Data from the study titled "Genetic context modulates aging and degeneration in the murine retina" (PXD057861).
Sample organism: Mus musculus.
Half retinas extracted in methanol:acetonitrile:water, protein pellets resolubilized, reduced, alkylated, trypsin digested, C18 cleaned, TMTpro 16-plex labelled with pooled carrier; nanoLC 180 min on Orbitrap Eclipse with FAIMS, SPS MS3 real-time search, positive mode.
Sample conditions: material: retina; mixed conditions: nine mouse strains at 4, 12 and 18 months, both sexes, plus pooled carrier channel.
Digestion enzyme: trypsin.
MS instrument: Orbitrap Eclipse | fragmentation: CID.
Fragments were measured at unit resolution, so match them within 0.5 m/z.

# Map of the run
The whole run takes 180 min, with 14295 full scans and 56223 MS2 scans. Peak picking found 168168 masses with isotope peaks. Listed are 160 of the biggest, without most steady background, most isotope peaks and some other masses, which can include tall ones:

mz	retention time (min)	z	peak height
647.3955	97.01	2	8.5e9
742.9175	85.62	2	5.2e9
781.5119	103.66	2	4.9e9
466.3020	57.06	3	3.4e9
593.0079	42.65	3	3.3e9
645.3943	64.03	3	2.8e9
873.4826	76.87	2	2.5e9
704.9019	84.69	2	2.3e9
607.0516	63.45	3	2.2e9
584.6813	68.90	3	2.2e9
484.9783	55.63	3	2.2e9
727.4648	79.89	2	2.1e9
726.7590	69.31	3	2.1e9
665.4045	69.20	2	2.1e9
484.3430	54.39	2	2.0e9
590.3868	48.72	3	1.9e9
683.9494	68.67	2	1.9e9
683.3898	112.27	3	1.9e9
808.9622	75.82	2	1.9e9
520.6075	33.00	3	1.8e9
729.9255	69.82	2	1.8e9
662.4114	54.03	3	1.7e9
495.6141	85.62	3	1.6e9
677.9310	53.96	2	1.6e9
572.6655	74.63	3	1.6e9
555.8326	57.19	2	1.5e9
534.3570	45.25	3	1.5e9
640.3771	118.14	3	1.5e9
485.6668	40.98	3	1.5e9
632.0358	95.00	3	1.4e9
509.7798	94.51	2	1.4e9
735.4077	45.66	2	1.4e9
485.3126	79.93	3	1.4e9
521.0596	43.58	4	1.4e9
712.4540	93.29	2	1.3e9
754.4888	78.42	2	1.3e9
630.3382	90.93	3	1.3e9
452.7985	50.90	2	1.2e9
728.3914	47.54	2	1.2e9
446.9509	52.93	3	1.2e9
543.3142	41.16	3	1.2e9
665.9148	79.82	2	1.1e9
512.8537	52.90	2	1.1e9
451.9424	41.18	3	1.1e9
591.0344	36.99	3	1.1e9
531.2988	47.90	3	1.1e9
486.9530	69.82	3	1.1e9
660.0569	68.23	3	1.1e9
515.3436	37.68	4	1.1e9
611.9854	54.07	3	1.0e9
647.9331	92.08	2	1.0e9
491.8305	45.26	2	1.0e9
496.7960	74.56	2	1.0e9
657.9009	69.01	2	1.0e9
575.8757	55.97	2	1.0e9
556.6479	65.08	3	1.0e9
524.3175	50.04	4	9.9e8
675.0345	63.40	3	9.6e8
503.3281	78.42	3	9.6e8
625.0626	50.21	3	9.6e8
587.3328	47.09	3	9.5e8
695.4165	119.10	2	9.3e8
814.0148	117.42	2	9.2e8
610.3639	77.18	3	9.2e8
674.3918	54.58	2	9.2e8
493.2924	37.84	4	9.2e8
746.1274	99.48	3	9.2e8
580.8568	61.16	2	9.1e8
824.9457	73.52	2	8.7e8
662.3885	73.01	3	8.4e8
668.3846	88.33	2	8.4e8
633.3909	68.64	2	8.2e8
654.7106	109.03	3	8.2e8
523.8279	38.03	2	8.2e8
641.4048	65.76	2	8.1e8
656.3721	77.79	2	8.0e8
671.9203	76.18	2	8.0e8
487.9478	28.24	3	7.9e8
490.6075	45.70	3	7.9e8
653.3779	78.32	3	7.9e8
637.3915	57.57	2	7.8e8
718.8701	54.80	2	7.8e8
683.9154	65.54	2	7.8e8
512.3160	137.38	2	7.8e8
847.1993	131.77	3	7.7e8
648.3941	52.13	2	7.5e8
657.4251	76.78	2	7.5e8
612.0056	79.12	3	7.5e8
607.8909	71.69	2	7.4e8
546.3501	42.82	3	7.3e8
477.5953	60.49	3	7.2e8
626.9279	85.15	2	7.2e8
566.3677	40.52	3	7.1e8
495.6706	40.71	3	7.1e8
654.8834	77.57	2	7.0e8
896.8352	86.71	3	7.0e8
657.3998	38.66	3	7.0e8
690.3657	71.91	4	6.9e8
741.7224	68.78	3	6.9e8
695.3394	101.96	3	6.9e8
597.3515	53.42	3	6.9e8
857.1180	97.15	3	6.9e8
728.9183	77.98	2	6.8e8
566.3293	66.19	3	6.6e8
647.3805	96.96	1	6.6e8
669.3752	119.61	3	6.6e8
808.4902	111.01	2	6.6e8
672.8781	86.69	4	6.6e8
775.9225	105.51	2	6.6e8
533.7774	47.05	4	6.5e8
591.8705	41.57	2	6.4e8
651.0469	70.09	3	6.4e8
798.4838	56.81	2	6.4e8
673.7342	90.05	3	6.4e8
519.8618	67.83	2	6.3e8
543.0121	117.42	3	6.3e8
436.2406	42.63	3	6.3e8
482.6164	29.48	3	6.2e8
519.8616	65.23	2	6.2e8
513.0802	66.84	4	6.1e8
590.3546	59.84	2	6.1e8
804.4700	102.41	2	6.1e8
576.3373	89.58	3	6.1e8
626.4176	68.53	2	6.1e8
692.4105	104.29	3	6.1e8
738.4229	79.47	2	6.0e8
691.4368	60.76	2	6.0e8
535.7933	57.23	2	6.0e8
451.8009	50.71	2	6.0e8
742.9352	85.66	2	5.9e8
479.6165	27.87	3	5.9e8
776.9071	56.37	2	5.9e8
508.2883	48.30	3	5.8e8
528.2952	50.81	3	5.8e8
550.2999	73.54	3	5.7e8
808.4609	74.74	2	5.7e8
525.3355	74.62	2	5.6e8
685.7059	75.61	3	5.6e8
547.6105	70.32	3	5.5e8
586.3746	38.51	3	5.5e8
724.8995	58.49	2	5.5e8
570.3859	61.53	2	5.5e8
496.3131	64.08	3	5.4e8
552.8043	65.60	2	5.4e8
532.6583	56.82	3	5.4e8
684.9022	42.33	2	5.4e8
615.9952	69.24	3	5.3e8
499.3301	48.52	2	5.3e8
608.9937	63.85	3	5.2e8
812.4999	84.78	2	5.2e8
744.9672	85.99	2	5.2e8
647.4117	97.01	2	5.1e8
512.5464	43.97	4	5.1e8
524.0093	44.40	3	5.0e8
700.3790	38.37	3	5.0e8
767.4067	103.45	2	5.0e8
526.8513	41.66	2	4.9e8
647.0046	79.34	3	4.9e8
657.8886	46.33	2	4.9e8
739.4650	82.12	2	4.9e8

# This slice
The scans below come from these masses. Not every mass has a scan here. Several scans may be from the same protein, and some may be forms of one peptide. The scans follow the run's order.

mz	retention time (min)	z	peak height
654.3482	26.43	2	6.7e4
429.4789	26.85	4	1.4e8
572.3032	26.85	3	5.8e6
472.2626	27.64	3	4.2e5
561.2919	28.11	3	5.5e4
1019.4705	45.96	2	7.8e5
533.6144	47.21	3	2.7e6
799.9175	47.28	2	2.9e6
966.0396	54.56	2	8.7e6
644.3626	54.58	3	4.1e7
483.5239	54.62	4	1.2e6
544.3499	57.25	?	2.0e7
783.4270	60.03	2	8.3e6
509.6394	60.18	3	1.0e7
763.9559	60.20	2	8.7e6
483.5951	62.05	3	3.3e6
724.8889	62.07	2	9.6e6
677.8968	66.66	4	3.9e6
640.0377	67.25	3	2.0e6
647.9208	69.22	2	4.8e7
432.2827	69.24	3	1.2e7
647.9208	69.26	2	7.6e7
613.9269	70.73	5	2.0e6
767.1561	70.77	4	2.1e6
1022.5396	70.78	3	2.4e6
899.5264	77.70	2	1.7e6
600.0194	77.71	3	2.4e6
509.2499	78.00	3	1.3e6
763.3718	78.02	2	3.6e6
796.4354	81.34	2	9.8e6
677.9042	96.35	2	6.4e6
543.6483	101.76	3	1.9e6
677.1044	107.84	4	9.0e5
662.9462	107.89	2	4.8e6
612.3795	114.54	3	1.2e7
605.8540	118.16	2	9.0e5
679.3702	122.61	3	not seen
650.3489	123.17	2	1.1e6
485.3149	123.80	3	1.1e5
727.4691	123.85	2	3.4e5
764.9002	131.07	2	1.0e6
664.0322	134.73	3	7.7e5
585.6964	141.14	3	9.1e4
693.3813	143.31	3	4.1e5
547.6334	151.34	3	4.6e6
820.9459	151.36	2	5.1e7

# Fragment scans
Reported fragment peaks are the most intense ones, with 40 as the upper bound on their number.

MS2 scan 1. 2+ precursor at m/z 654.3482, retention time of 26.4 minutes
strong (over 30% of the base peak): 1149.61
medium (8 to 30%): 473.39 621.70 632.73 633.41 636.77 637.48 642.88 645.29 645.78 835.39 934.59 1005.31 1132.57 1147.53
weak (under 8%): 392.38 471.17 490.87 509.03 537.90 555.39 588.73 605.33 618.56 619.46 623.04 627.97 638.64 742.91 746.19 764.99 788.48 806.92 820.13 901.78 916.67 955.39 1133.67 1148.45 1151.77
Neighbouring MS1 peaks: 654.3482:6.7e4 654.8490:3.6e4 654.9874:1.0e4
Ions assigned:
473.39	y4
788.48	y7 +GEE
392.38	b1 +(+304.21)-S
835.39	b5
934.59	b6 +V
1133.67	b8 +AQ
645.29	prec-H2O 2+
Shortlist:
#1 (+304.21)-SQGEEVAQR	near certain
Source protein: Lamin-B1 (Lmnb1, P14733)

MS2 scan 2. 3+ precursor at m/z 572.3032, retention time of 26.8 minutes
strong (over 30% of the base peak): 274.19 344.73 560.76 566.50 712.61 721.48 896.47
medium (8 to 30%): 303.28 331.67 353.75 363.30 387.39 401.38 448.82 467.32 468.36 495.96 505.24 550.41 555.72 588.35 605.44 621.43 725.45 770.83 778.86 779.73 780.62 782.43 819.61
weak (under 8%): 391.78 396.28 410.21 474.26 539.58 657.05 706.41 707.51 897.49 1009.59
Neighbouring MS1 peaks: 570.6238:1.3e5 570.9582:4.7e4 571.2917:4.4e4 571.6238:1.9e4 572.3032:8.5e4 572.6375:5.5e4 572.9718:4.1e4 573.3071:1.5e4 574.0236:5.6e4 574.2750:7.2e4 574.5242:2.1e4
Ions assigned:
274.19	y2 +VR
474.26	y4 +AE
588.35	y5 +N
725.45	y6 +H
363.30	y6 2+
782.43	y7 +G
391.78	y7 2+
896.47	y8 +N
448.82	y8 2+
1009.59	y9 +I
505.24	y9 2+
605.44	b2 +(+304.21)-YH
303.28	b2 2+
706.41	b3 +T
353.75	b3 2+
819.61	b4 +I
410.21	b4 2+
467.32	b5 2+ +N
495.96	b6 2+ +G
621.43	b8 2+ +HN
657.05	b9 2+ +A
721.48	b10 2+ +E
770.83	b11 2+ +V
712.61	b10-H2O 2+
566.50	prec-H2O 3+
897.49	y8 isotope
Shortlist:
#1 (+304.21)-YHTINGHNAEVR	near certain
Source protein: Heterogeneous nuclear ribonucleoproteins A2/B1 (Hnrnpa2b1, O88569)

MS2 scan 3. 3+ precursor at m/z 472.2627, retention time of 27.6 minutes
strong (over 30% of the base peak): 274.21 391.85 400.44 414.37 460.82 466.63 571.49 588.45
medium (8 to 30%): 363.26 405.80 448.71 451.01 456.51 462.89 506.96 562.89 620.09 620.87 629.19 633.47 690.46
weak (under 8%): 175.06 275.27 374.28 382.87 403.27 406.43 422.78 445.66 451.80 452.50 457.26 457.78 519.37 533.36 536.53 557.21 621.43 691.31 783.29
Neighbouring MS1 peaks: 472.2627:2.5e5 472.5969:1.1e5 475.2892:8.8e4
Against scan 2, the neutral mass is about 300.12 Da lighter. Shared peaks include that scan's y2, y5, y6 2+, y7 2+ and y8 2+. Moved by the same mass, divided by the ion's charge: that scan's b3 to 406.43 (b1 here), b4 to 519.37 (b2 here), b9 2+ to 506.96 (b7 2+ here), b10 2+ to 571.49 (b8 2+ here).
Ions assigned:
175.06	y1 +R
274.21	y2 +V
403.27	y3 +E
588.45	y5 +NA
363.26	y6 2+ +H
391.85	y7 2+ +G
448.71	y8 2+ +N
406.43	b1 +(+304.21)-T
519.37	b2 +I
633.47	b3 +N
690.46	b4 +G
414.37	b5 2+ +H
506.96	b7 2+ +NA
571.49	b8 2+ +E
457.26	y4-NH3
382.87	y7-H2O 2+
466.63	prec-H2O 3+
691.31	b4 isotope
Shortlist:
#1 (+304.21)-TINGHNAEVR	near certain
Source protein: Heterogeneous nuclear ribonucleoproteins A2/B1 (Hnrnpa2b1, O88569)

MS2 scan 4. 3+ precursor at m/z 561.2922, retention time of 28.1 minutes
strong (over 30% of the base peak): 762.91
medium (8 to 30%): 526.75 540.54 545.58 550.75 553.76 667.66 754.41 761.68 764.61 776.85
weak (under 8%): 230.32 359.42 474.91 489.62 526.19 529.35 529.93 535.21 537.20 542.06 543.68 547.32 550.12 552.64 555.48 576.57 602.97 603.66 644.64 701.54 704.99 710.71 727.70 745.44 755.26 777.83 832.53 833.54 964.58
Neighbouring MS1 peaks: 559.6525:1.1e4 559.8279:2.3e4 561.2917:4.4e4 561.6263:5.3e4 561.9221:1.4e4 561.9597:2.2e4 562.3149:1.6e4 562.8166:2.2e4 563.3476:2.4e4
Ions assigned:
576.57	y5
833.54	y7 +QE
964.58	y8 +M
547.32	y9 2+ +E
489.62	b5 2+
553.76	b6 2+ +E
603.66	b7 2+ +V
667.66	b8 2+ +Q
754.41	b10 2+ +SS
701.54	b3-NH3
832.53	b4-NH3
Shortlist:
#1 (+304.21)-RQEMQEVQSSR	near certain
Source protein: Heterogeneous nuclear ribonucleoproteins A2/B1 (Hnrnpa2b1, O88569)

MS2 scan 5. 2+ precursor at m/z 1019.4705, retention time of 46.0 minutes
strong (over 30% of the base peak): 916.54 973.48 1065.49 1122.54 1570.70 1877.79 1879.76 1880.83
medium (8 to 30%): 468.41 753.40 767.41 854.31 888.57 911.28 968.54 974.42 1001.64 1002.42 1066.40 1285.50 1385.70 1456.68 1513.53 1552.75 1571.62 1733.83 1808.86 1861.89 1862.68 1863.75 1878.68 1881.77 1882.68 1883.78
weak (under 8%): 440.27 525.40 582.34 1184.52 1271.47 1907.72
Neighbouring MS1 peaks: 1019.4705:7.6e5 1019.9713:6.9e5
Ions assigned:
767.41	y9
854.31	y10 +S
911.28	y11 +G
968.54	y12 +G
1065.49	y13 +P
1122.54	y14 +G
1285.50	y15 +Y
1456.68	y17 +GN
1513.53	y18 +G
1570.70	y19 +G
468.41	b1 +(+304.21)-Y
525.40	b2 +G
582.34	b3 +G
753.40	b5 +GN
916.54	b6 +Y
973.48	b7 +G
1184.52	b10 +PGG
1271.47	b11 +S
1385.70	b13 +GG
1863.75	b19
1552.75	y19-H2O
440.27	a1
888.57	a6
974.42	b7 isotope
1066.40	y13 isotope
1571.62	y19 isotope
Shortlist:
#1 (+304.21)-YGGGNYGPGGSGGSGGYGGR	near certain
Source protein: Heterogeneous nuclear ribonucleoproteins A2/B1 (Hnrnpa2b1, O88569)

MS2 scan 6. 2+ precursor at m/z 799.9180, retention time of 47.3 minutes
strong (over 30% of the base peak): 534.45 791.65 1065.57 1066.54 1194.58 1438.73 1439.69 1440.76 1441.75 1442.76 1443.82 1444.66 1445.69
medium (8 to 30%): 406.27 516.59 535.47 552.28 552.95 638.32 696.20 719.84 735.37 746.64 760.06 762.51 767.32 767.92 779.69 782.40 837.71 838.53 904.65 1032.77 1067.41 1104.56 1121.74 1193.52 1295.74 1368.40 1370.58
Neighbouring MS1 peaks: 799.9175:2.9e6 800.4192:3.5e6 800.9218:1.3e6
Ions assigned:
837.71	y8
1065.57	y10 +PM
1193.52	y11 +Q
406.27	b1 +(+304.21)-T
534.45	b2 +Q
762.51	b4 +PM
904.65	b6 +AA
1032.77	b7 +Q
535.47	b2 isotope
Shortlist:
#1 (+304.21)-TQPMAAQAASYR	very likely
Source protein: RNA-binding protein 14 (Rbm14, Q8C2Q3)

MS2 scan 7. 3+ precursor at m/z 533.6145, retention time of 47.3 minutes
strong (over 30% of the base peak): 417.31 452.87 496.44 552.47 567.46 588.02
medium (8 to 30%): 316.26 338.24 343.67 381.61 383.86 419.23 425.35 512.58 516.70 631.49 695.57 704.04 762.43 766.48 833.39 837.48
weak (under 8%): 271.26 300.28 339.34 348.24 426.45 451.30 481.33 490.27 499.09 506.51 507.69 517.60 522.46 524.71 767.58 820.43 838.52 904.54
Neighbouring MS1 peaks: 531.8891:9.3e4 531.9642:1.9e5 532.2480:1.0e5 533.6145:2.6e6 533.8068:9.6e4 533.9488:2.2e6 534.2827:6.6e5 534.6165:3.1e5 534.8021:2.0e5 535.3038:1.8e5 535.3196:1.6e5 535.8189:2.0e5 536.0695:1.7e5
The same neutral mass as scan 6, in a different charge state and at about the same time. Shared peaks include scan 6's b4, b6 and y8.
Ions assigned:
338.24	y2 +YR
425.35	y3 +S
496.44	y4 +A
567.46	y5 +A
695.57	y6 +Q
348.24	y6 2+
766.48	y7 +A
383.86	y7 2+
837.48	y8 +A
419.23	y8 2+
316.26	b3 2+ +(+304.21)-TQP
762.43	b4 +M
833.39	b5 +A
417.31	b5 2+
904.54	b6 +A
452.87	b6 2+
552.47	b8 2+ +QA
588.02	b9 2+ +A
704.04	b11-H2O 2+
506.51	a2
631.49	b3 or b10 2+
426.45	y3 isotope
767.58	y7 isotope
838.52	y8 isotope
Shortlist:
#1 (+304.21)-TQPMAAQAASYR	near certain
Source protein: RNA-binding protein 14 (Rbm14, Q8C2Q3)

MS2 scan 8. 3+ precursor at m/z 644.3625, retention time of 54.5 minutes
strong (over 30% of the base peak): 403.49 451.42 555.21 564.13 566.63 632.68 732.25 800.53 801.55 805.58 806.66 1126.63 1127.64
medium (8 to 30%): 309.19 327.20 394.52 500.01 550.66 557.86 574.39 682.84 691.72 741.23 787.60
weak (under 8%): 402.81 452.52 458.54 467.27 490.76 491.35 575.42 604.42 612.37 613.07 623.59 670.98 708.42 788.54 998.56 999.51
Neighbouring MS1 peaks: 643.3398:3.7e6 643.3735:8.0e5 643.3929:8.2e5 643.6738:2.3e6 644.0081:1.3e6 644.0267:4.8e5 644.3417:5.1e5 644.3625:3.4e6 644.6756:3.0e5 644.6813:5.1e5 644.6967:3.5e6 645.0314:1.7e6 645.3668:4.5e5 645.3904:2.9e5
Ions assigned:
451.42	y1 +K(+304.21)
550.66	y2 +V
708.42	y4 +GT
805.58	y5 +P
403.49	y5 2+
467.27	y6 2+ +Q
566.63	y8 2+ +PT
574.39	b3 +(+304.21)-GPD
800.53	b5 +PE
998.56	b7 +PT
500.01	b7 2+
1126.63	b8 +Q
564.13	b8 2+
612.37	b9 2+ +P
691.72	b11 2+ +GT
741.23	b12 2+ +V
787.60	y5-H2O
458.54	y6-H2O 2+
490.76	b7-H2O 2+
732.25	b12-H2O 2+
682.84	b11-H2O 2+ or b11-NH3 2+
452.52	y1 isotope
575.42	b3 isotope
801.55	b5 isotope
806.66	y5 isotope
1127.64	b8 isotope
Shortlist:
#1 (+304.21)-GPDPEPTQPGTVK(+304.21)	near certain
Source protein: Neural cell adhesion molecule 1 (Ncam1, P13595)

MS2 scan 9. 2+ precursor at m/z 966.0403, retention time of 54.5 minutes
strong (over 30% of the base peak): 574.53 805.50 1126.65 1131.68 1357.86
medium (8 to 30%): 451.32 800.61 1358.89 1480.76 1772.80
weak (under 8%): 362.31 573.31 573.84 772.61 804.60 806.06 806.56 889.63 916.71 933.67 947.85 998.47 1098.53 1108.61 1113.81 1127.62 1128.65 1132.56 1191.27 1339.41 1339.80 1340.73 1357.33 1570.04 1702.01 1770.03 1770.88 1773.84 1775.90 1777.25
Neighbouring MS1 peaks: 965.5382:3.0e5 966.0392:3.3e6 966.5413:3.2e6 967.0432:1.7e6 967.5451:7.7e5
Same neutral mass as scan 8, in a different charge state and at about the same time. Recurring here: scan 8's b3, b5, b7, b8, y1 and y5.
Ions assigned:
451.32	y1 +K(+304.21)
805.50	y5
933.67	y6 +Q
1131.68	y8 +PT
1357.86	y10 +PE
1570.04	y12 +PD
362.31	b1 +(+304.21)-G
574.53	b3 +PD
800.61	b5 +PE
998.47	b7 +PT
1126.65	b8 +Q
1480.76	b12
916.71	y6-NH3
1113.81	y8-H2O
1339.80	y10-H2O
1108.61	b8-H2O
772.61	a5
1098.53	a8
1127.62	b8 isotope
1132.56	y8 isotope
1358.89	y10 isotope
Shortlist:
#1 (+304.21)-GPDPEPTQPGTVK(+304.21)	near certain
Source protein: Neural cell adhesion molecule 1 (Ncam1, P13595)

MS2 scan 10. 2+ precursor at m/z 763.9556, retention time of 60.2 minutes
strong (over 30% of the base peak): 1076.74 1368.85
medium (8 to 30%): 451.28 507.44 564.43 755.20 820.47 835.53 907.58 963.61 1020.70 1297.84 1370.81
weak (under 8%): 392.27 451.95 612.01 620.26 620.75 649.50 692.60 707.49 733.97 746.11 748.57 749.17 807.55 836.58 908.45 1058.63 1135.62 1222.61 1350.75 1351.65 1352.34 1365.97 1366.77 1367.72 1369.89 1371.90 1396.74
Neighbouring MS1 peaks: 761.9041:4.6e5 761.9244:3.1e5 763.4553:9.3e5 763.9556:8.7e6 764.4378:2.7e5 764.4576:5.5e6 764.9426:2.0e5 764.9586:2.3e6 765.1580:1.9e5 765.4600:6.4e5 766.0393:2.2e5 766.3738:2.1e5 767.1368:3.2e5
Ions assigned:
451.28	y1 +K(+304.21)
564.43	y2 +I
692.60	y3 +Q
820.47	y5 +GA
907.58	y6 +S
1020.70	y7 +L
1135.62	y8 +D
392.27	b1 +(+304.21)-S
507.44	b2 +D
620.26	b3 +L
707.49	b4 +S
835.53	b6 +GA
963.61	b7 +Q
1076.74	b8 +I
1058.63	b8-H2O
807.55	a6
755.20	prec-H2O 2+
836.58	b6 isotope
908.45	y6 isotope
Shortlist:
#1 (+304.21)-SDLSGAQIK(+304.21)	near certain
Source protein: Lamin-B1 (Lmnb1, P14733)

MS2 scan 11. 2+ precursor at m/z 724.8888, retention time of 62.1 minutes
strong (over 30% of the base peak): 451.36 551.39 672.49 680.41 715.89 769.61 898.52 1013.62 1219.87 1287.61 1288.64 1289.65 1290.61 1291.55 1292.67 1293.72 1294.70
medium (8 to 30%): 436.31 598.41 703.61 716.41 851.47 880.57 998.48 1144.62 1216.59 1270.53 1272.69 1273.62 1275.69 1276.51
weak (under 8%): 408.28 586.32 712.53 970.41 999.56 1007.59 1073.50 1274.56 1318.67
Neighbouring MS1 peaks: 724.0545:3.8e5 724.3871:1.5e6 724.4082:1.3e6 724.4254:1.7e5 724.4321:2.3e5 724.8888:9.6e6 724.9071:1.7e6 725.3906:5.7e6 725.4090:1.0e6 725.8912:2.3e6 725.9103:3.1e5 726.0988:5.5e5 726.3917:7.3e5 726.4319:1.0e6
Ions assigned:
451.36	y1 +K(+304.21)
598.41	y2 +F
712.53	y3 +N
769.61	y4 +G
898.52	y5 +E
1013.62	y6 +D
436.31	b1 +(+304.21)-M
551.39	b2 +D
680.41	b3 +E
851.47	b5 +GN
998.48	b6 +F
880.57	y5-H2O
408.28	a1
970.41	a6
715.89	prec-H2O 2+
999.56	b6 isotope
Shortlist:
#1 (+304.21)-MDEGNFK(+304.21)	near certain
Source protein: Neural cell adhesion molecule 1 (Ncam1, P13595)

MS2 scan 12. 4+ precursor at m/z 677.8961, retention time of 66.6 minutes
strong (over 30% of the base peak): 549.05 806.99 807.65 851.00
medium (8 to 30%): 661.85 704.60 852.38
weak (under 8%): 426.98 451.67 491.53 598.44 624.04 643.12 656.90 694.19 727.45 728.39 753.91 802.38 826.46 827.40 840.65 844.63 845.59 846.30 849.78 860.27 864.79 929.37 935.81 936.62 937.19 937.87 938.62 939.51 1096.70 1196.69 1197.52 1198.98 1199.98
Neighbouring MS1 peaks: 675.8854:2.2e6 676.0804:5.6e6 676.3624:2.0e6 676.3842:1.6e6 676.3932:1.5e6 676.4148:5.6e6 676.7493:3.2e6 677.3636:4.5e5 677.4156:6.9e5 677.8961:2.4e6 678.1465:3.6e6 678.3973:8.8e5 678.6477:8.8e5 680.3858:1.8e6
Ions assigned:
598.44	y2 +FK(+304.21)
727.45	y3 +E
840.65	y4 +I
694.19	y6 2+ +NK(+304.21)
806.99	y8 2+ +PE
864.79	y9 2+ +D
1096.70	b4
549.05	b4 2+
661.85	b6 2+ +PE
704.60	b10 3+
728.39	y3 isotope
Shortlist:
#1 (+304.21)-K(+304.21)DEDPENK(+304.21)IEFK(+304.21)	near certain
Source protein: Protein Red (Ik, Q9Z1M8)

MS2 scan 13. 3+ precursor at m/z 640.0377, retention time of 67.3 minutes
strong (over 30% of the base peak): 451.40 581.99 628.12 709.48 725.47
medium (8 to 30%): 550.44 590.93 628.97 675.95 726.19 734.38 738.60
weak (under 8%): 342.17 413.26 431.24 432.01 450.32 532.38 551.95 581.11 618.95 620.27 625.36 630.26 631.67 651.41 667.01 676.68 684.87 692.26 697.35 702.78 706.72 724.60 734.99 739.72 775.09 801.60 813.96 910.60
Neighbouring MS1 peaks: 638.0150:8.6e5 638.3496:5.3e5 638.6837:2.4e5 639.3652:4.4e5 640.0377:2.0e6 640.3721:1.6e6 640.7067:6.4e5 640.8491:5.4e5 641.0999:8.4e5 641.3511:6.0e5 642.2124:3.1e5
Ions assigned:
451.40	y1 +K(+304.21)
550.44	y2 +V
651.41	y3 +T
738.60	y4 +S
684.87	b11 2+
734.38	b12 2+ +V
581.99	b9-H2O 2+
625.36	b10-H2O 2+
675.95	b11-H2O 2+
725.47	b12-H2O 2+
739.72	y4 isotope
Shortlist:
#1 (+304.21)-TDSITTGTVSTVK(+304.21)	very likely
Source protein: Zinc finger protein castor homolog 1 (Casz1, Q9CWL2)

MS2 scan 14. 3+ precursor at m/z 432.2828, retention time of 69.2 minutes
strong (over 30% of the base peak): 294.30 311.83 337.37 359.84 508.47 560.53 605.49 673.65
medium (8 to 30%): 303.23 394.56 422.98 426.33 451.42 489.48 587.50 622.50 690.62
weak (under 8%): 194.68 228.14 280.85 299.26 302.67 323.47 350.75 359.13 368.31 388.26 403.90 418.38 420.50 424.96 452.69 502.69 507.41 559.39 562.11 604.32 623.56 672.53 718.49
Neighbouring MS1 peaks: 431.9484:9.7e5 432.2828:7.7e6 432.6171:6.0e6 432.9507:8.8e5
Ions assigned:
451.42	y1 +K(+304.21)
508.47	y2 +G
622.50	y3 +N
311.83	y3 2+
368.31	y4 2+ +L
418.38	b1 +(+304.21)-L
489.48	b2 +A
560.53	b3 +A
280.85	b3 2+
673.65	b4 +L
337.37	b4 2+
394.56	b5 2+ +N
422.98	b6 2+ +G
605.49	y3-NH3
426.33	prec-H2O 3+
623.56	y3 isotope
Shortlist:
#1 (+304.21)-LAALNGK(+304.21)	near certain
Source protein: Neural cell adhesion molecule 1 (Ncam1, P13595)

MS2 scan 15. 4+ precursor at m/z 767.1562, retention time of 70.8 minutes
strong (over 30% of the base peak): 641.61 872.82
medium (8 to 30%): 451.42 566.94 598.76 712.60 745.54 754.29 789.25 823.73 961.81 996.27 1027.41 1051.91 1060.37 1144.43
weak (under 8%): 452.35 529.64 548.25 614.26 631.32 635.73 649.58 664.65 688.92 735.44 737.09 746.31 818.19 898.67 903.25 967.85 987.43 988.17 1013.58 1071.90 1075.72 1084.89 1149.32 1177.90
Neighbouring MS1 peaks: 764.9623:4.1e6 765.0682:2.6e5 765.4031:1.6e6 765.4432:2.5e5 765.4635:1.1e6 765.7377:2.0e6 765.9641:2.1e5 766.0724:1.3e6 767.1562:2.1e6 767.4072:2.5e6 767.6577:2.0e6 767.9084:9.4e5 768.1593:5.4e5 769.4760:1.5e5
Against scan 11, this peptide measures about 1616.83 Da heavier. Shared peaks include that scan's y1, y2, y3, y5 and y6.
Ions assigned:
451.42	y1 +K(+304.21)
598.76	y2 +F
712.60	y3 +N
898.67	y5 +EG
1013.58	y6 +D
789.25	y8 2+ +K(+304.21)M
903.25	y10 2+ +DL
967.85	y11 2+ +E
996.27	y12 2+ +G
1060.37	y13 2+ +Q
649.58	b4
1075.72	b8
566.94	b9 2+ +G
688.92	b11 2+ +ED
961.81	b13 2+ +LK(+304.21)
1027.41	b14 2+ +M
1084.89	b15 2+ +D
1149.32	b16 2+ +E
1177.90	b17 2+ +G
745.54	b12 2+ or b5-H2O
452.35	y1 isotope
Shortlist:
#1 (+304.21)-AATTNPSQGEDLK(+304.21)MDEGNFK(+304.21)	near certain
Source protein: Neural cell adhesion molecule 1 (Ncam1, P13595)

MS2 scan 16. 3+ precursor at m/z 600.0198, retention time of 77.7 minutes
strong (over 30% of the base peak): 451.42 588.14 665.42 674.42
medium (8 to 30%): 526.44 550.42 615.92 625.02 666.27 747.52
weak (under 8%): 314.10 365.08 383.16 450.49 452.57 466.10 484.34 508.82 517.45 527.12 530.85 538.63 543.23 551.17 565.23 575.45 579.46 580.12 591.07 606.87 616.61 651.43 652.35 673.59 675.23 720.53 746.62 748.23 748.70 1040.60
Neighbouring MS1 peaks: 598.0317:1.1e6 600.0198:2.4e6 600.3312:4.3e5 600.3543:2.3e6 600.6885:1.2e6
Ions assigned:
451.42	y1 +K(+304.21)
550.42	y2 +V
651.43	y3 +T
526.44	y7 2+
747.52	b4
530.85	b7 2+ +PES
625.02	b9 2+ +ST
674.42	b10 2+ +V
720.53	y4-H2O
615.92	b9-H2O 2+
665.42	b10-H2O 2+
452.57	y1 isotope
652.35	y3 isotope
Shortlist:
#1 (+304.21)-DLTIPESSTVK(+304.21)	very likely
Source protein: Cytokine-like nuclear factor N-PAC (Glyr1, Q922P9)

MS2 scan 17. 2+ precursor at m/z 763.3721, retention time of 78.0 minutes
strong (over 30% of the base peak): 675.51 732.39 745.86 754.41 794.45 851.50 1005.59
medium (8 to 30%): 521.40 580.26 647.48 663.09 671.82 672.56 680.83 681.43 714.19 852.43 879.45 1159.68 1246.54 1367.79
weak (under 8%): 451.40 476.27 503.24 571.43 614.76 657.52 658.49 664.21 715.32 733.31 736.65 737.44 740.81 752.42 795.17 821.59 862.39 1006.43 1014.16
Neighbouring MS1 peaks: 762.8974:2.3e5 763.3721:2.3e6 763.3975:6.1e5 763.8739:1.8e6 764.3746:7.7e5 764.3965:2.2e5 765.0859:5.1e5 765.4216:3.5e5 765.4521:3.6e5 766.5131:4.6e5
Ions assigned:
521.40	y5
675.51	y7 +PG
732.39	y8 +G
879.45	y9 +F
476.27	b3 +(+304.21)-GGG
647.48	b5 +GN
794.45	b6 +F
851.50	b7 +G
1005.59	b9 +PG
1159.68	b11 +PG
1246.54	b12 +S
503.24	y5-H2O
657.52	y7-H2O
862.39	y9-NH3
754.41	prec-H2O 2+
733.31	y8 isotope
852.43	b7 isotope
1006.43	b9 isotope
Shortlist:
#1 (+304.21)-GGGGNFGPGPGSNF	near certain
Source protein: Heterogeneous nuclear ribonucleoproteins A2/B1 (Hnrnpa2b1, O88569)

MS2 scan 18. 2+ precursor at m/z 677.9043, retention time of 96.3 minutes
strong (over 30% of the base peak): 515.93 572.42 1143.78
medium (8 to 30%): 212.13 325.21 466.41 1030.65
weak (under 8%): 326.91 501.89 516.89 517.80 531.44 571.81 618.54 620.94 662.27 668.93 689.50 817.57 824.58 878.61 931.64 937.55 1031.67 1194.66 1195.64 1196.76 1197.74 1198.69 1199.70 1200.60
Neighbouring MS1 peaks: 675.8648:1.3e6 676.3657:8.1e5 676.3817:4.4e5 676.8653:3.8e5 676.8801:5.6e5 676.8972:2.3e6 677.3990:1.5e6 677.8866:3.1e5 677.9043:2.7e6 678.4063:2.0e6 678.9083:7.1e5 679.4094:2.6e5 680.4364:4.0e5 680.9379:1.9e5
Ions assigned:
531.44	b2 +(+304.21)-LL
689.50	b4 +SA
817.57	b6 +GA
668.93	prec-H2O 2+
Shortlist:
#1 (+304.21)-LLSAGATRVY	very likely
Source protein: Ribose-phosphate pyrophosphokinase 1 (Prps1, Q9D7G0)

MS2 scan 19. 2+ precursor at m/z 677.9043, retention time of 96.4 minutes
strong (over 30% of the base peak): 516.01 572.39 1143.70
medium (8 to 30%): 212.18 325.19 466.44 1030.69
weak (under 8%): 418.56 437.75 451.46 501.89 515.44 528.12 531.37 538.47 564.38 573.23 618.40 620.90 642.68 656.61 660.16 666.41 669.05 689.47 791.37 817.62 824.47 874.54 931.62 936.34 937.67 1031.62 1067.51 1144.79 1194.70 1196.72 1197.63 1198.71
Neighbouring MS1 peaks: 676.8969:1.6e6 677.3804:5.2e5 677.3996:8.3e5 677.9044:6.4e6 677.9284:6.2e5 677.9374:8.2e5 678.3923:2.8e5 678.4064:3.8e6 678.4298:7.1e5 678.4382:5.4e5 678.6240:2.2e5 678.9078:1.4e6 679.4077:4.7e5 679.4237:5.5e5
Ions assigned:
538.47	y4
824.47	y8
937.67	y9 +L
531.37	b2 +(+304.21)-LL
817.62	b6
669.05	prec-H2O 2+
Shortlist:
#1 (+304.21)-LLSAGATRVY	very likely
Source protein: Ribose-phosphate pyrophosphokinase 1 (Prps1, Q9D7G0)

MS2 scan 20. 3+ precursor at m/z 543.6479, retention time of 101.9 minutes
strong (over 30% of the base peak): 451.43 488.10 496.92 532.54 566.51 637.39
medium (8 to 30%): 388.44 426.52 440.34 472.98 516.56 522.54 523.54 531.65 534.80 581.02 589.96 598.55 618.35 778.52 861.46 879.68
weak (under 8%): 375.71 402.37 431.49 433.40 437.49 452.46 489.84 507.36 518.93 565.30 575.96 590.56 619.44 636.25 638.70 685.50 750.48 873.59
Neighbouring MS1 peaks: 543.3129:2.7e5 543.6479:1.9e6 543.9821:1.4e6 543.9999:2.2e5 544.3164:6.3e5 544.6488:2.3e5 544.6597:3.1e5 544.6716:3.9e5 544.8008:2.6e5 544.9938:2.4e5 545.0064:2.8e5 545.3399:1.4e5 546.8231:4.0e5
Ions assigned:
451.43	y1 +K(+304.21)
566.51	y2 +D
637.39	y3 +A
426.52	y5 2+ +TI
778.52	b3 +(+304.21)-WTW
879.68	b4 +T
440.34	b4 2+
496.92	b5 2+ +I
532.54	b6 2+ +A
589.96	b7 2+ +D
433.40	y1-H2O
861.46	b4-H2O
431.49	b4-H2O 2+
488.10	b5-H2O 2+
581.02	b7-H2O 2+
452.46	y1 isotope
Shortlist:
#1 (+304.21)-WTWTIADK(+304.21)	near certain
Source protein: Very long chain fatty acid elongase 4 (Elovl4, Q9EQC4)

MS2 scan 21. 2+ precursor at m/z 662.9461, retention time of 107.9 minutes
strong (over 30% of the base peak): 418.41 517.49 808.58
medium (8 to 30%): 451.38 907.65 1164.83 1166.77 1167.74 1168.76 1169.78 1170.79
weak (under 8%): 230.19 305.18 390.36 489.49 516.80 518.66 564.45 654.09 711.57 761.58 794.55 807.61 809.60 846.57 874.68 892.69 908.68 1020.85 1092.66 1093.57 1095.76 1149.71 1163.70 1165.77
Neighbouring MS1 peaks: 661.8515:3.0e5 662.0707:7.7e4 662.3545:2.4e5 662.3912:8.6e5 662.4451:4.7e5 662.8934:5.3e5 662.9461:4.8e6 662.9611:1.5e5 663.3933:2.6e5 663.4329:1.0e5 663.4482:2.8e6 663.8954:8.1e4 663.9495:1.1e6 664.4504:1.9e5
Ions assigned: none made
Shortlist: not identified

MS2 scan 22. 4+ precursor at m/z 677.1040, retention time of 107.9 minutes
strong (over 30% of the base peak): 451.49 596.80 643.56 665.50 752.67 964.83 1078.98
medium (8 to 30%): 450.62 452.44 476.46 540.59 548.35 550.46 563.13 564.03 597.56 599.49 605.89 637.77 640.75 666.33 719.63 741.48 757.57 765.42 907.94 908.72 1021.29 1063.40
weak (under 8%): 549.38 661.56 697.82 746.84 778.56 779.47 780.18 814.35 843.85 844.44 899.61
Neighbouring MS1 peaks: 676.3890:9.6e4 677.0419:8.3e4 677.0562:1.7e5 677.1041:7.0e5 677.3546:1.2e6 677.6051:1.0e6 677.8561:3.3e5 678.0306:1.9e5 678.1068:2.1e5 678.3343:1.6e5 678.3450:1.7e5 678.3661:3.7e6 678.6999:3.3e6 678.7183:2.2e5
Ions assigned:
451.49	y1 +K(+304.21)
550.46	y2 +V
665.50	y3 +D
778.56	y4 +L
757.57	y10 2+
814.35	y11 2+ +L
548.35	b2 +(+304.21)-DQ
640.75	b8 2+
697.82	b9 2+ +D
843.85	b11 2+ +YE
907.94	b12 2+ +Q
964.83	b13 2+ +L
1021.29	b14 2+ +L
1078.98	b15 2+ +D
452.44	y1 isotope
666.33	y3 isotope
Shortlist:
#1 (+304.21)-DQM(+15.99)QQQLSDYEQLLDVK(+304.21)	very likely
Source protein: Lamin-B1 (Lmnb1, P14733)

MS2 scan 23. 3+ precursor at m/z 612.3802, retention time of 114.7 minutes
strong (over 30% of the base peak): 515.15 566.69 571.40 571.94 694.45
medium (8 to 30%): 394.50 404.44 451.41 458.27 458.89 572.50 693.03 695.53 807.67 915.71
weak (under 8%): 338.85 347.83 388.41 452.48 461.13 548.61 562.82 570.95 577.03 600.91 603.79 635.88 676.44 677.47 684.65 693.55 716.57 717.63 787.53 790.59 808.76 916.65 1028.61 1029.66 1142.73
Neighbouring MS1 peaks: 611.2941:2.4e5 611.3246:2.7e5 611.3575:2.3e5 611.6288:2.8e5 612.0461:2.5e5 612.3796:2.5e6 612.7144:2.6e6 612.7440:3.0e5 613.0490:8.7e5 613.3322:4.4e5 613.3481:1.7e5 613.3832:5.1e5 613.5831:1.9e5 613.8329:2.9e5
Ions assigned:
451.41	y1 +K(+304.21)
566.69	y2 +D
694.45	y3 +Q
347.83	y3 2+
807.67	y4 +I
404.44	y4 2+
461.13	y5 2+ +L
716.57	b4
787.53	b5 +A
394.50	b5 2+
915.71	b6 +Q
458.27	b6 2+
1028.61	b7 +L
515.15	b7 2+
571.40	b8 2+ +I
693.03	b10 2+ +QD
676.44	y3-H2O
677.47	y3-NH3
790.59	y4-NH3
452.48	y1 isotope
695.53	y3 isotope
808.76	y4 isotope
916.65	b6 isotope
1029.66	b7 isotope
Shortlist:
#1 (+304.21)-NALLAQLIQDK(+304.21)	near certain
Source protein: Syntaxin-binding protein 1 (Stxbp1, O08599)

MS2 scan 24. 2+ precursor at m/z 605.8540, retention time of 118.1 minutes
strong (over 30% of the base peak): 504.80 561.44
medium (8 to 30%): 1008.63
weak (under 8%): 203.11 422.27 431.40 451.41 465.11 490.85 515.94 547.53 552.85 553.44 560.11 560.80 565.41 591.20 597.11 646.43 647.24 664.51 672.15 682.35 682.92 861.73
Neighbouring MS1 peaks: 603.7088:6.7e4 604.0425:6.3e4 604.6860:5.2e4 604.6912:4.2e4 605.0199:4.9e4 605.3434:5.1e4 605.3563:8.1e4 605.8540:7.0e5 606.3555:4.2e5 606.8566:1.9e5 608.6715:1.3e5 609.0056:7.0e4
Ions assigned:
565.41	y5
861.73	b5
1008.63	b6 +F
597.11	prec-H2O 2+
Shortlist:
#1 (+304.21)-EIVTNFLA	likely
Source protein: ATP synthase F(1) complex subunit alpha, mitochondrial (Atp5f1a, Q03265), if the peptide is right

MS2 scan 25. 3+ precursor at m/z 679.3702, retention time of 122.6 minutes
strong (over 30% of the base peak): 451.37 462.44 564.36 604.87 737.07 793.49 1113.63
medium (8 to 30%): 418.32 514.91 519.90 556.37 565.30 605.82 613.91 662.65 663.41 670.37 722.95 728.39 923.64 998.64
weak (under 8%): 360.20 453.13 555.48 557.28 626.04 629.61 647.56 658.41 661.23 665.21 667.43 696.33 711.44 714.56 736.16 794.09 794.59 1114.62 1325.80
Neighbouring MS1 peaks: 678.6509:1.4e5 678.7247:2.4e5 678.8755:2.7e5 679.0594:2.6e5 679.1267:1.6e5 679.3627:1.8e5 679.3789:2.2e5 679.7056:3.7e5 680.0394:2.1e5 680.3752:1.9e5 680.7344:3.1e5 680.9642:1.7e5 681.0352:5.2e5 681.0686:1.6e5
Ions assigned:
451.37	y1 +K(+304.21)
564.36	y2 +I
711.44	y3 +F
923.64	y5 +PD
462.44	y5 2+
519.90	y6 2+ +D
418.32	b1 +(+304.21)-I
998.64	b6
1113.63	b7 +D
1325.80	b9 +PD
737.07	b10 2+ +F
793.49	b11 2+ +I
1114.62	b7 isotope
Shortlist:
#1 (+304.21)-IFGDNFDPDFIK(+304.21)	near certain
Source protein: Serine/threonine-protein kinase Sgk3 (Sgk3, Q9ERE3)

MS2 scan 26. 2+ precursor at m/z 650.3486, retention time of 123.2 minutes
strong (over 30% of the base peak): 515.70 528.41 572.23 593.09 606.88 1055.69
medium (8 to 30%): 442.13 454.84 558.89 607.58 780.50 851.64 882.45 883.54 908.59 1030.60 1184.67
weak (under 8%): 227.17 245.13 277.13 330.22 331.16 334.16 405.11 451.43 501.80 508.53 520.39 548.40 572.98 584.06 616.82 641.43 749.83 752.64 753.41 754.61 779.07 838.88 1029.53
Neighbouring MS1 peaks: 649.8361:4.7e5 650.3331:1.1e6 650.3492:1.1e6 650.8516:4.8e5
Ions assigned:
245.13	y2 +EP
851.64	b5
908.59	b6 +G
1055.69	b7 +F
1184.67	b8 +E
227.17	y2-H2O
780.50	y7 or b4
641.43	prec-H2O 2+
Shortlist:
#1 (+304.21)-TNFLAGFEP	near certain
Source protein: ATP synthase F(1) complex subunit alpha, mitochondrial (Atp5f1a, Q03265)

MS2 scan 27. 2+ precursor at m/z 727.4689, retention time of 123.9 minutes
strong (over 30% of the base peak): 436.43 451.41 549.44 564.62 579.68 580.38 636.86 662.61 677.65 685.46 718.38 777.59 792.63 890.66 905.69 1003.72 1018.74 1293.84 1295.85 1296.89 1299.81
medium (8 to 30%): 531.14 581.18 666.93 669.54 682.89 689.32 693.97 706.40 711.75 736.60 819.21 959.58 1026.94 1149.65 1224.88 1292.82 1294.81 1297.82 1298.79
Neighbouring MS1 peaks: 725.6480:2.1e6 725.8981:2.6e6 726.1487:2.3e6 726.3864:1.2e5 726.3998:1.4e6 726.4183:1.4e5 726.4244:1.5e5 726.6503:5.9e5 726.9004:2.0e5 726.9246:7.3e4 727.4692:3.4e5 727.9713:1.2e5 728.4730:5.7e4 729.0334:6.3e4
Ions assigned:
451.41	y1 +K(+304.21)
564.62	y2 +L
677.65	y3 +L
792.63	y4 +D
905.69	y5 +L
1018.74	y6 +I
436.43	b1 +(+304.21)-M
549.44	b2 +I
662.61	b3 +L
777.59	b4 +D
890.66	b5 +L
1003.72	b6 +L
718.38	prec-H2O 2+
Shortlist:
#1 (+304.21)-MILDLLK(+304.21)	very likely
#2 (+304.21)-MLLDILK(+304.21)	long shot
The sequence fits with Ile and with Leu.
Source protein: Programmed cell death protein 4 (Pdcd4, Q61823) (or a close relative)

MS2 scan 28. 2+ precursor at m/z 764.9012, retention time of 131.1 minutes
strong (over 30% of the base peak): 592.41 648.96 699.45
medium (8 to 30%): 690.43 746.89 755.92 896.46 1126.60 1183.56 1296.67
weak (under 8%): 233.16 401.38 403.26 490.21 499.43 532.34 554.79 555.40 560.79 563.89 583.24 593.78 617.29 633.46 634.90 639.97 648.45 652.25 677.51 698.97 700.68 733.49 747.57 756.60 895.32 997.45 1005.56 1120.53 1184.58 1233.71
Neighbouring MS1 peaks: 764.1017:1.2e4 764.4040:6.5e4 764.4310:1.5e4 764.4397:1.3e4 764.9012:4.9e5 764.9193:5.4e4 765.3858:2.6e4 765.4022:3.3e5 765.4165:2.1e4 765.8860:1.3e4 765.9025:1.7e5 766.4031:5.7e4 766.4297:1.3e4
Ions assigned:
233.16	y2 +TI
403.26	y4 +GI
532.34	y5 +E
633.46	y6 +T
652.25	b3 +(+304.21)-MTD
896.46	b5 +IM
997.45	b6 +T
1126.60	b7 +E
1183.56	b8 +G
1296.67	b9 +I
747.57	b4-H2O
755.92	prec-H2O 2+
1184.58	b8 isotope
Shortlist:
#1 (+304.21)-MTDIMTEGITI	near certain
Source protein: Syntaxin-binding protein 1 (Stxbp1, O08599)

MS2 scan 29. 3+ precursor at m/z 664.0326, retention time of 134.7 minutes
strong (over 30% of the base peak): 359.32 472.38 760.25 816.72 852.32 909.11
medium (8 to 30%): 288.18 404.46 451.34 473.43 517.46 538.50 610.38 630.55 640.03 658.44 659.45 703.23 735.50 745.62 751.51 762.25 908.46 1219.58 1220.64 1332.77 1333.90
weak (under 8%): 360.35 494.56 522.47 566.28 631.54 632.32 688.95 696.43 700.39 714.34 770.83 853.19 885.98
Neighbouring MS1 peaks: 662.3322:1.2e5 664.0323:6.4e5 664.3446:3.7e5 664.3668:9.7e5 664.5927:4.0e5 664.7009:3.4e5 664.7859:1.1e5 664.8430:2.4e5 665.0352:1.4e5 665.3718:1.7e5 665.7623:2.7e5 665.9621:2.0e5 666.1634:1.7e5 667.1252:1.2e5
Ions assigned:
288.18	y2 +LR
359.32	y3 +A
472.38	y4 +I
658.44	y5 +W
404.46	b1 +(+304.21)-V
517.46	b2 +L
630.55	b3 +L
745.62	b4 +D
1219.58	b8
610.38	b8 2+
1332.77	b9 +L
760.25	b10 2+ +W
816.72	b11 2+ +I
852.32	b12 2+ +A
908.46	b13 2+ +L
360.35	y3 isotope
473.43	y4 isotope
631.54	b3 isotope
659.45	y5 isotope
1220.64	b8 isotope
1333.90	b9 isotope
Shortlist:
#1 (+304.21)-VLLDEDDDLWIALR	near certain
Source protein: Syntaxin-binding protein 1 (Stxbp1, O08599)

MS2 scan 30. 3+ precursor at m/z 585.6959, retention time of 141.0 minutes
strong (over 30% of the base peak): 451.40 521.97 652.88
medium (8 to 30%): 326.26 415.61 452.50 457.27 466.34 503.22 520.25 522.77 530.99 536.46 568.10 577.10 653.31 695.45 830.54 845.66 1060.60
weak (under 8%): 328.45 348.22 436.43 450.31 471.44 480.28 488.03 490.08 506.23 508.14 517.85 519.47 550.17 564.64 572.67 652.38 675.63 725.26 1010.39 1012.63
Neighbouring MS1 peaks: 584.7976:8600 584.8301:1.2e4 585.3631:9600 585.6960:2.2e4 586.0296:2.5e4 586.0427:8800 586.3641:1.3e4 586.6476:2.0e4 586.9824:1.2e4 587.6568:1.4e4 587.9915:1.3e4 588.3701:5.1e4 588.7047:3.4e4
Ions assigned:
451.40	y1 +K(+304.21)
695.45	y3 +LM
348.22	y3 2+
520.25	y6 2+ +ITE
830.54	b4
415.61	b4 2+
466.34	b5 2+ +T
1060.60	b6 +E
530.99	b6 2+
652.88	b8 2+ +LM
457.27	b5-H2O 2+
521.97	b6-H2O 2+
452.50	y1 isotope
Shortlist:
#1 (+304.21)-WIIITELMK(+304.21)	very likely
Source protein: NADH-ubiquinone oxidoreductase chain 2 (mt-Nd2, P03893)

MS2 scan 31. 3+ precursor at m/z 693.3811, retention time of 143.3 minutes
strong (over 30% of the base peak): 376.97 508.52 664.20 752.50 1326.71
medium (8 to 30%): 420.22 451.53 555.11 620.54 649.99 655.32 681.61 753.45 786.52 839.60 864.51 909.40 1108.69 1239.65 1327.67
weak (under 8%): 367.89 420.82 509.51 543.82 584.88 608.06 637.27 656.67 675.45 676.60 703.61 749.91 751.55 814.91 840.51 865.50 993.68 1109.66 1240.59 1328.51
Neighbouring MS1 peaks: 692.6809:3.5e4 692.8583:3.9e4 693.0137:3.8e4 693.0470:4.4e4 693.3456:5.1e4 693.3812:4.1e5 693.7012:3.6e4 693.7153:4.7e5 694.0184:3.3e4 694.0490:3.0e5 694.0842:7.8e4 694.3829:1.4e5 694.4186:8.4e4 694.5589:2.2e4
Ions assigned:
451.53	y1 +K(+304.21)
508.52	y2 +G
752.50	y4 +PF
376.97	y4 2+
839.60	y5 +S
420.22	y5 2+
608.06	y8 2+ +EDM
751.55	b3 +(+304.21)-FWI
864.51	b4 +I
993.68	b5 +E
1108.69	b6 +D
555.11	b6 2+
1239.65	b7 +M
620.54	b7 2+
1326.71	b8 +S
703.61	b9-H2O 2+
664.20	b8 2+ or y9 2+
509.51	y2 isotope
753.45	y4 isotope
840.51	y5 isotope
865.50	b4 isotope
1109.66	b6 isotope
1240.59	b7 isotope
Shortlist:
#1 (+304.21)-FWIIEDMSPFGK(+304.21)	near certain
Source protein: Zinc finger protein castor homolog 1 (Casz1, Q9CWL2)

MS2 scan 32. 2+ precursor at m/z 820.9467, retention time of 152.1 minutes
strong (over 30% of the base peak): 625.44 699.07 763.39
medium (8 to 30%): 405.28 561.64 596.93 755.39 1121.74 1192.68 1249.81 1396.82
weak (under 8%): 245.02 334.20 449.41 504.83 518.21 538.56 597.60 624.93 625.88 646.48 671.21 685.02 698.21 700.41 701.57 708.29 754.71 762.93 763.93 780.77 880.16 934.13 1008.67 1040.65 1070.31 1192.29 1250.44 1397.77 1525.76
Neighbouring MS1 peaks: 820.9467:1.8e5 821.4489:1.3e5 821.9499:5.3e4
Against scan 26, the neutral mass is about 341.20 Da heavier. Shifted by that mass: scan 26's b5 to 1192.68 (b8 here), b6 to 1249.81 (b9 here), b7 to 1396.82 (b10 here), b8 to 1525.76 (b11 here).
Ions assigned:
449.41	y4
646.48	b3 +(+304.21)-EIV
1008.67	b6 +TNF
1121.74	b7 +L
1192.68	b8 +A
1249.81	b9 +G
1396.82	b10 +F
1525.76	b11 +E
1397.77	b10 isotope
Shortlist:
#1 (+304.21)-EIVTNFLAGFEP	near certain
Source protein: ATP synthase F(1) complex subunit alpha, mitochondrial (Atp5f1a, Q03265)

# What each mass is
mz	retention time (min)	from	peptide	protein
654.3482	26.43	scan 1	(+304.21)-SQGEEVAQR	Lmnb1
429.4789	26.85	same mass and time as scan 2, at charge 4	(+304.21)-YHTINGHNAEVR	Hnrnpa2b1
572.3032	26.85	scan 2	(+304.21)-YHTINGHNAEVR	Hnrnpa2b1
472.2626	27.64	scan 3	(+304.21)-TINGHNAEVR	Hnrnpa2b1
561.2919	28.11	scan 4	(+304.21)-RQEMQEVQSSR	Hnrnpa2b1
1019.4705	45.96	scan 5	(+304.21)-YGGGNYGPGGSGGSGGYGGR	Hnrnpa2b1
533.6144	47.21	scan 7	(+304.21)-TQPMAAQAASYR	Rbm14
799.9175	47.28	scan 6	(+304.21)-TQPMAAQAASYR	Rbm14
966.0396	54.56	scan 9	(+304.21)-GPDPEPTQPGTVK(+304.21)	Ncam1
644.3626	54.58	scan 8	(+304.21)-GPDPEPTQPGTVK(+304.21)	Ncam1
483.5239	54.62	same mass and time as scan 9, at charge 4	(+304.21)-GPDPEPTQPGTVK(+304.21)	Ncam1
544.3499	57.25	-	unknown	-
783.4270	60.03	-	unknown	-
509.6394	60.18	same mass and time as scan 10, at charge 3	(+304.21)-SDLSGAQIK(+304.21)	Lmnb1
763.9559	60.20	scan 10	(+304.21)-SDLSGAQIK(+304.21)	Lmnb1
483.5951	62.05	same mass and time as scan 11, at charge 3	(+304.21)-MDEGNFK(+304.21)	Ncam1
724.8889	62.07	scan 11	(+304.21)-MDEGNFK(+304.21)	Ncam1
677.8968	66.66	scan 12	(+304.21)-K(+304.21)DEDPENK(+304.21)IEFK(+304.21)	Ik
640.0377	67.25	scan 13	(+304.21)-TDSITTGTVSTVK(+304.21)	Casz1
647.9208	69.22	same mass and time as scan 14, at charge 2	(+304.21)-LAALNGK(+304.21)	Ncam1
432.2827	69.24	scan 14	(+304.21)-LAALNGK(+304.21)	Ncam1
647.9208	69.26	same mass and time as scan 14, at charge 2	(+304.21)-LAALNGK(+304.21)	Ncam1
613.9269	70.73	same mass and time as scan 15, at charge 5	(+304.21)-AATTNPSQGEDLK(+304.21)MDEGNFK(+304.21)	Ncam1
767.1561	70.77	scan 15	(+304.21)-AATTNPSQGEDLK(+304.21)MDEGNFK(+304.21)	Ncam1
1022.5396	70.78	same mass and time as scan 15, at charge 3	(+304.21)-AATTNPSQGEDLK(+304.21)MDEGNFK(+304.21)	Ncam1
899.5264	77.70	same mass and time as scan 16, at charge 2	(+304.21)-DLTIPESSTVK(+304.21)	Glyr1
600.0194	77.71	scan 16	(+304.21)-DLTIPESSTVK(+304.21)	Glyr1
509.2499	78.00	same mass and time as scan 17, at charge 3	(+304.21)-GGGGNFGPGPGSNF	Hnrnpa2b1
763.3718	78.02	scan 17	(+304.21)-GGGGNFGPGPGSNF	Hnrnpa2b1
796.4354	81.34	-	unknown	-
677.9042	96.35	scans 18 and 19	(+304.21)-LLSAGATRVY	Prps1
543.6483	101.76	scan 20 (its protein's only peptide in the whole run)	(+304.21)-WTWTIADK(+304.21)	Elovl4 (rests on one peptide)
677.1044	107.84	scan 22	(+304.21)-DQM(+15.99)QQQLSDYEQLLDVK(+304.21)	Lmnb1
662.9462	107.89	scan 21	unknown	-
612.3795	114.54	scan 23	(+304.21)-NALLAQLIQDK(+304.21)	Stxbp1
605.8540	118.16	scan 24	(+304.21)-EIVTNFLA (uncertain)	Atp5f1a, if the peptide is right
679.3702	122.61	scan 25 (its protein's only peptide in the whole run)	(+304.21)-IFGDNFDPDFIK(+304.21)	Sgk3 (rests on one peptide)
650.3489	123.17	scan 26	(+304.21)-TNFLAGFEP	Atp5f1a
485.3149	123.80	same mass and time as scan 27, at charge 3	(+304.21)-MILDLLK(+304.21)	Pdcd4 (or a close relative)
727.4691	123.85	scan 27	(+304.21)-MILDLLK(+304.21)	Pdcd4 (or a close relative)
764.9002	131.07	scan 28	(+304.21)-MTDIMTEGITI	Stxbp1
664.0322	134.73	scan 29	(+304.21)-VLLDEDDDLWIALR	Stxbp1
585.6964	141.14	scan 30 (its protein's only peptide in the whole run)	(+304.21)-WIIITELMK(+304.21)	mt-Nd2 (rests on one peptide)
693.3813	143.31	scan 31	(+304.21)-FWIIEDMSPFGK(+304.21)	Casz1
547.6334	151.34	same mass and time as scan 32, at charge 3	(+304.21)-EIVTNFLAGFEP	Atp5f1a
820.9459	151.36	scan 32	(+304.21)-EIVTNFLAGFEP	Atp5f1a

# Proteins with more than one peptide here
- Scans 1, 10 and 22: 3 peptides of Lamin-B1 (Lmnb1, P14733). These scans cover residues 127-135, 352-368 and 535-543 of its 588 residues.
- Scans 2, 3, 4, 5 and 17: 5 peptides of Heterogeneous nuclear ribonucleoproteins A2/B1 (Hnrnpa2b1, O88569). These scans cover residues 174-185, 190-200, 214-227 and 331-350 of its 353 residues.
- Scans 8, 9, 11, 14 and 15: 4 peptides of Neural cell adhesion molecule 1 (Ncam1, P13595). These scans cover residues 577-583, 982-994 and 1010-1029 of its 1115 residues.
- Scans 13 and 31: 2 peptides of Zinc finger protein castor homolog 1 (Casz1, Q9CWL2). These scans cover residues 434-446 and 1403-1414 of its 1761 residues.
- Scans 23, 28 and 29: 3 peptides of Syntaxin-binding protein 1 (Stxbp1, O08599). These scans cover residues 47-57, 198-208 and 279-292 of its 594 residues.
- Scans 26 and 32: 2 peptides of ATP synthase F(1) complex subunit alpha, mitochondrial (Atp5f1a, Q03265). These scans cover residues 542-553 of its 553 residues. Scan 24 may belong here too.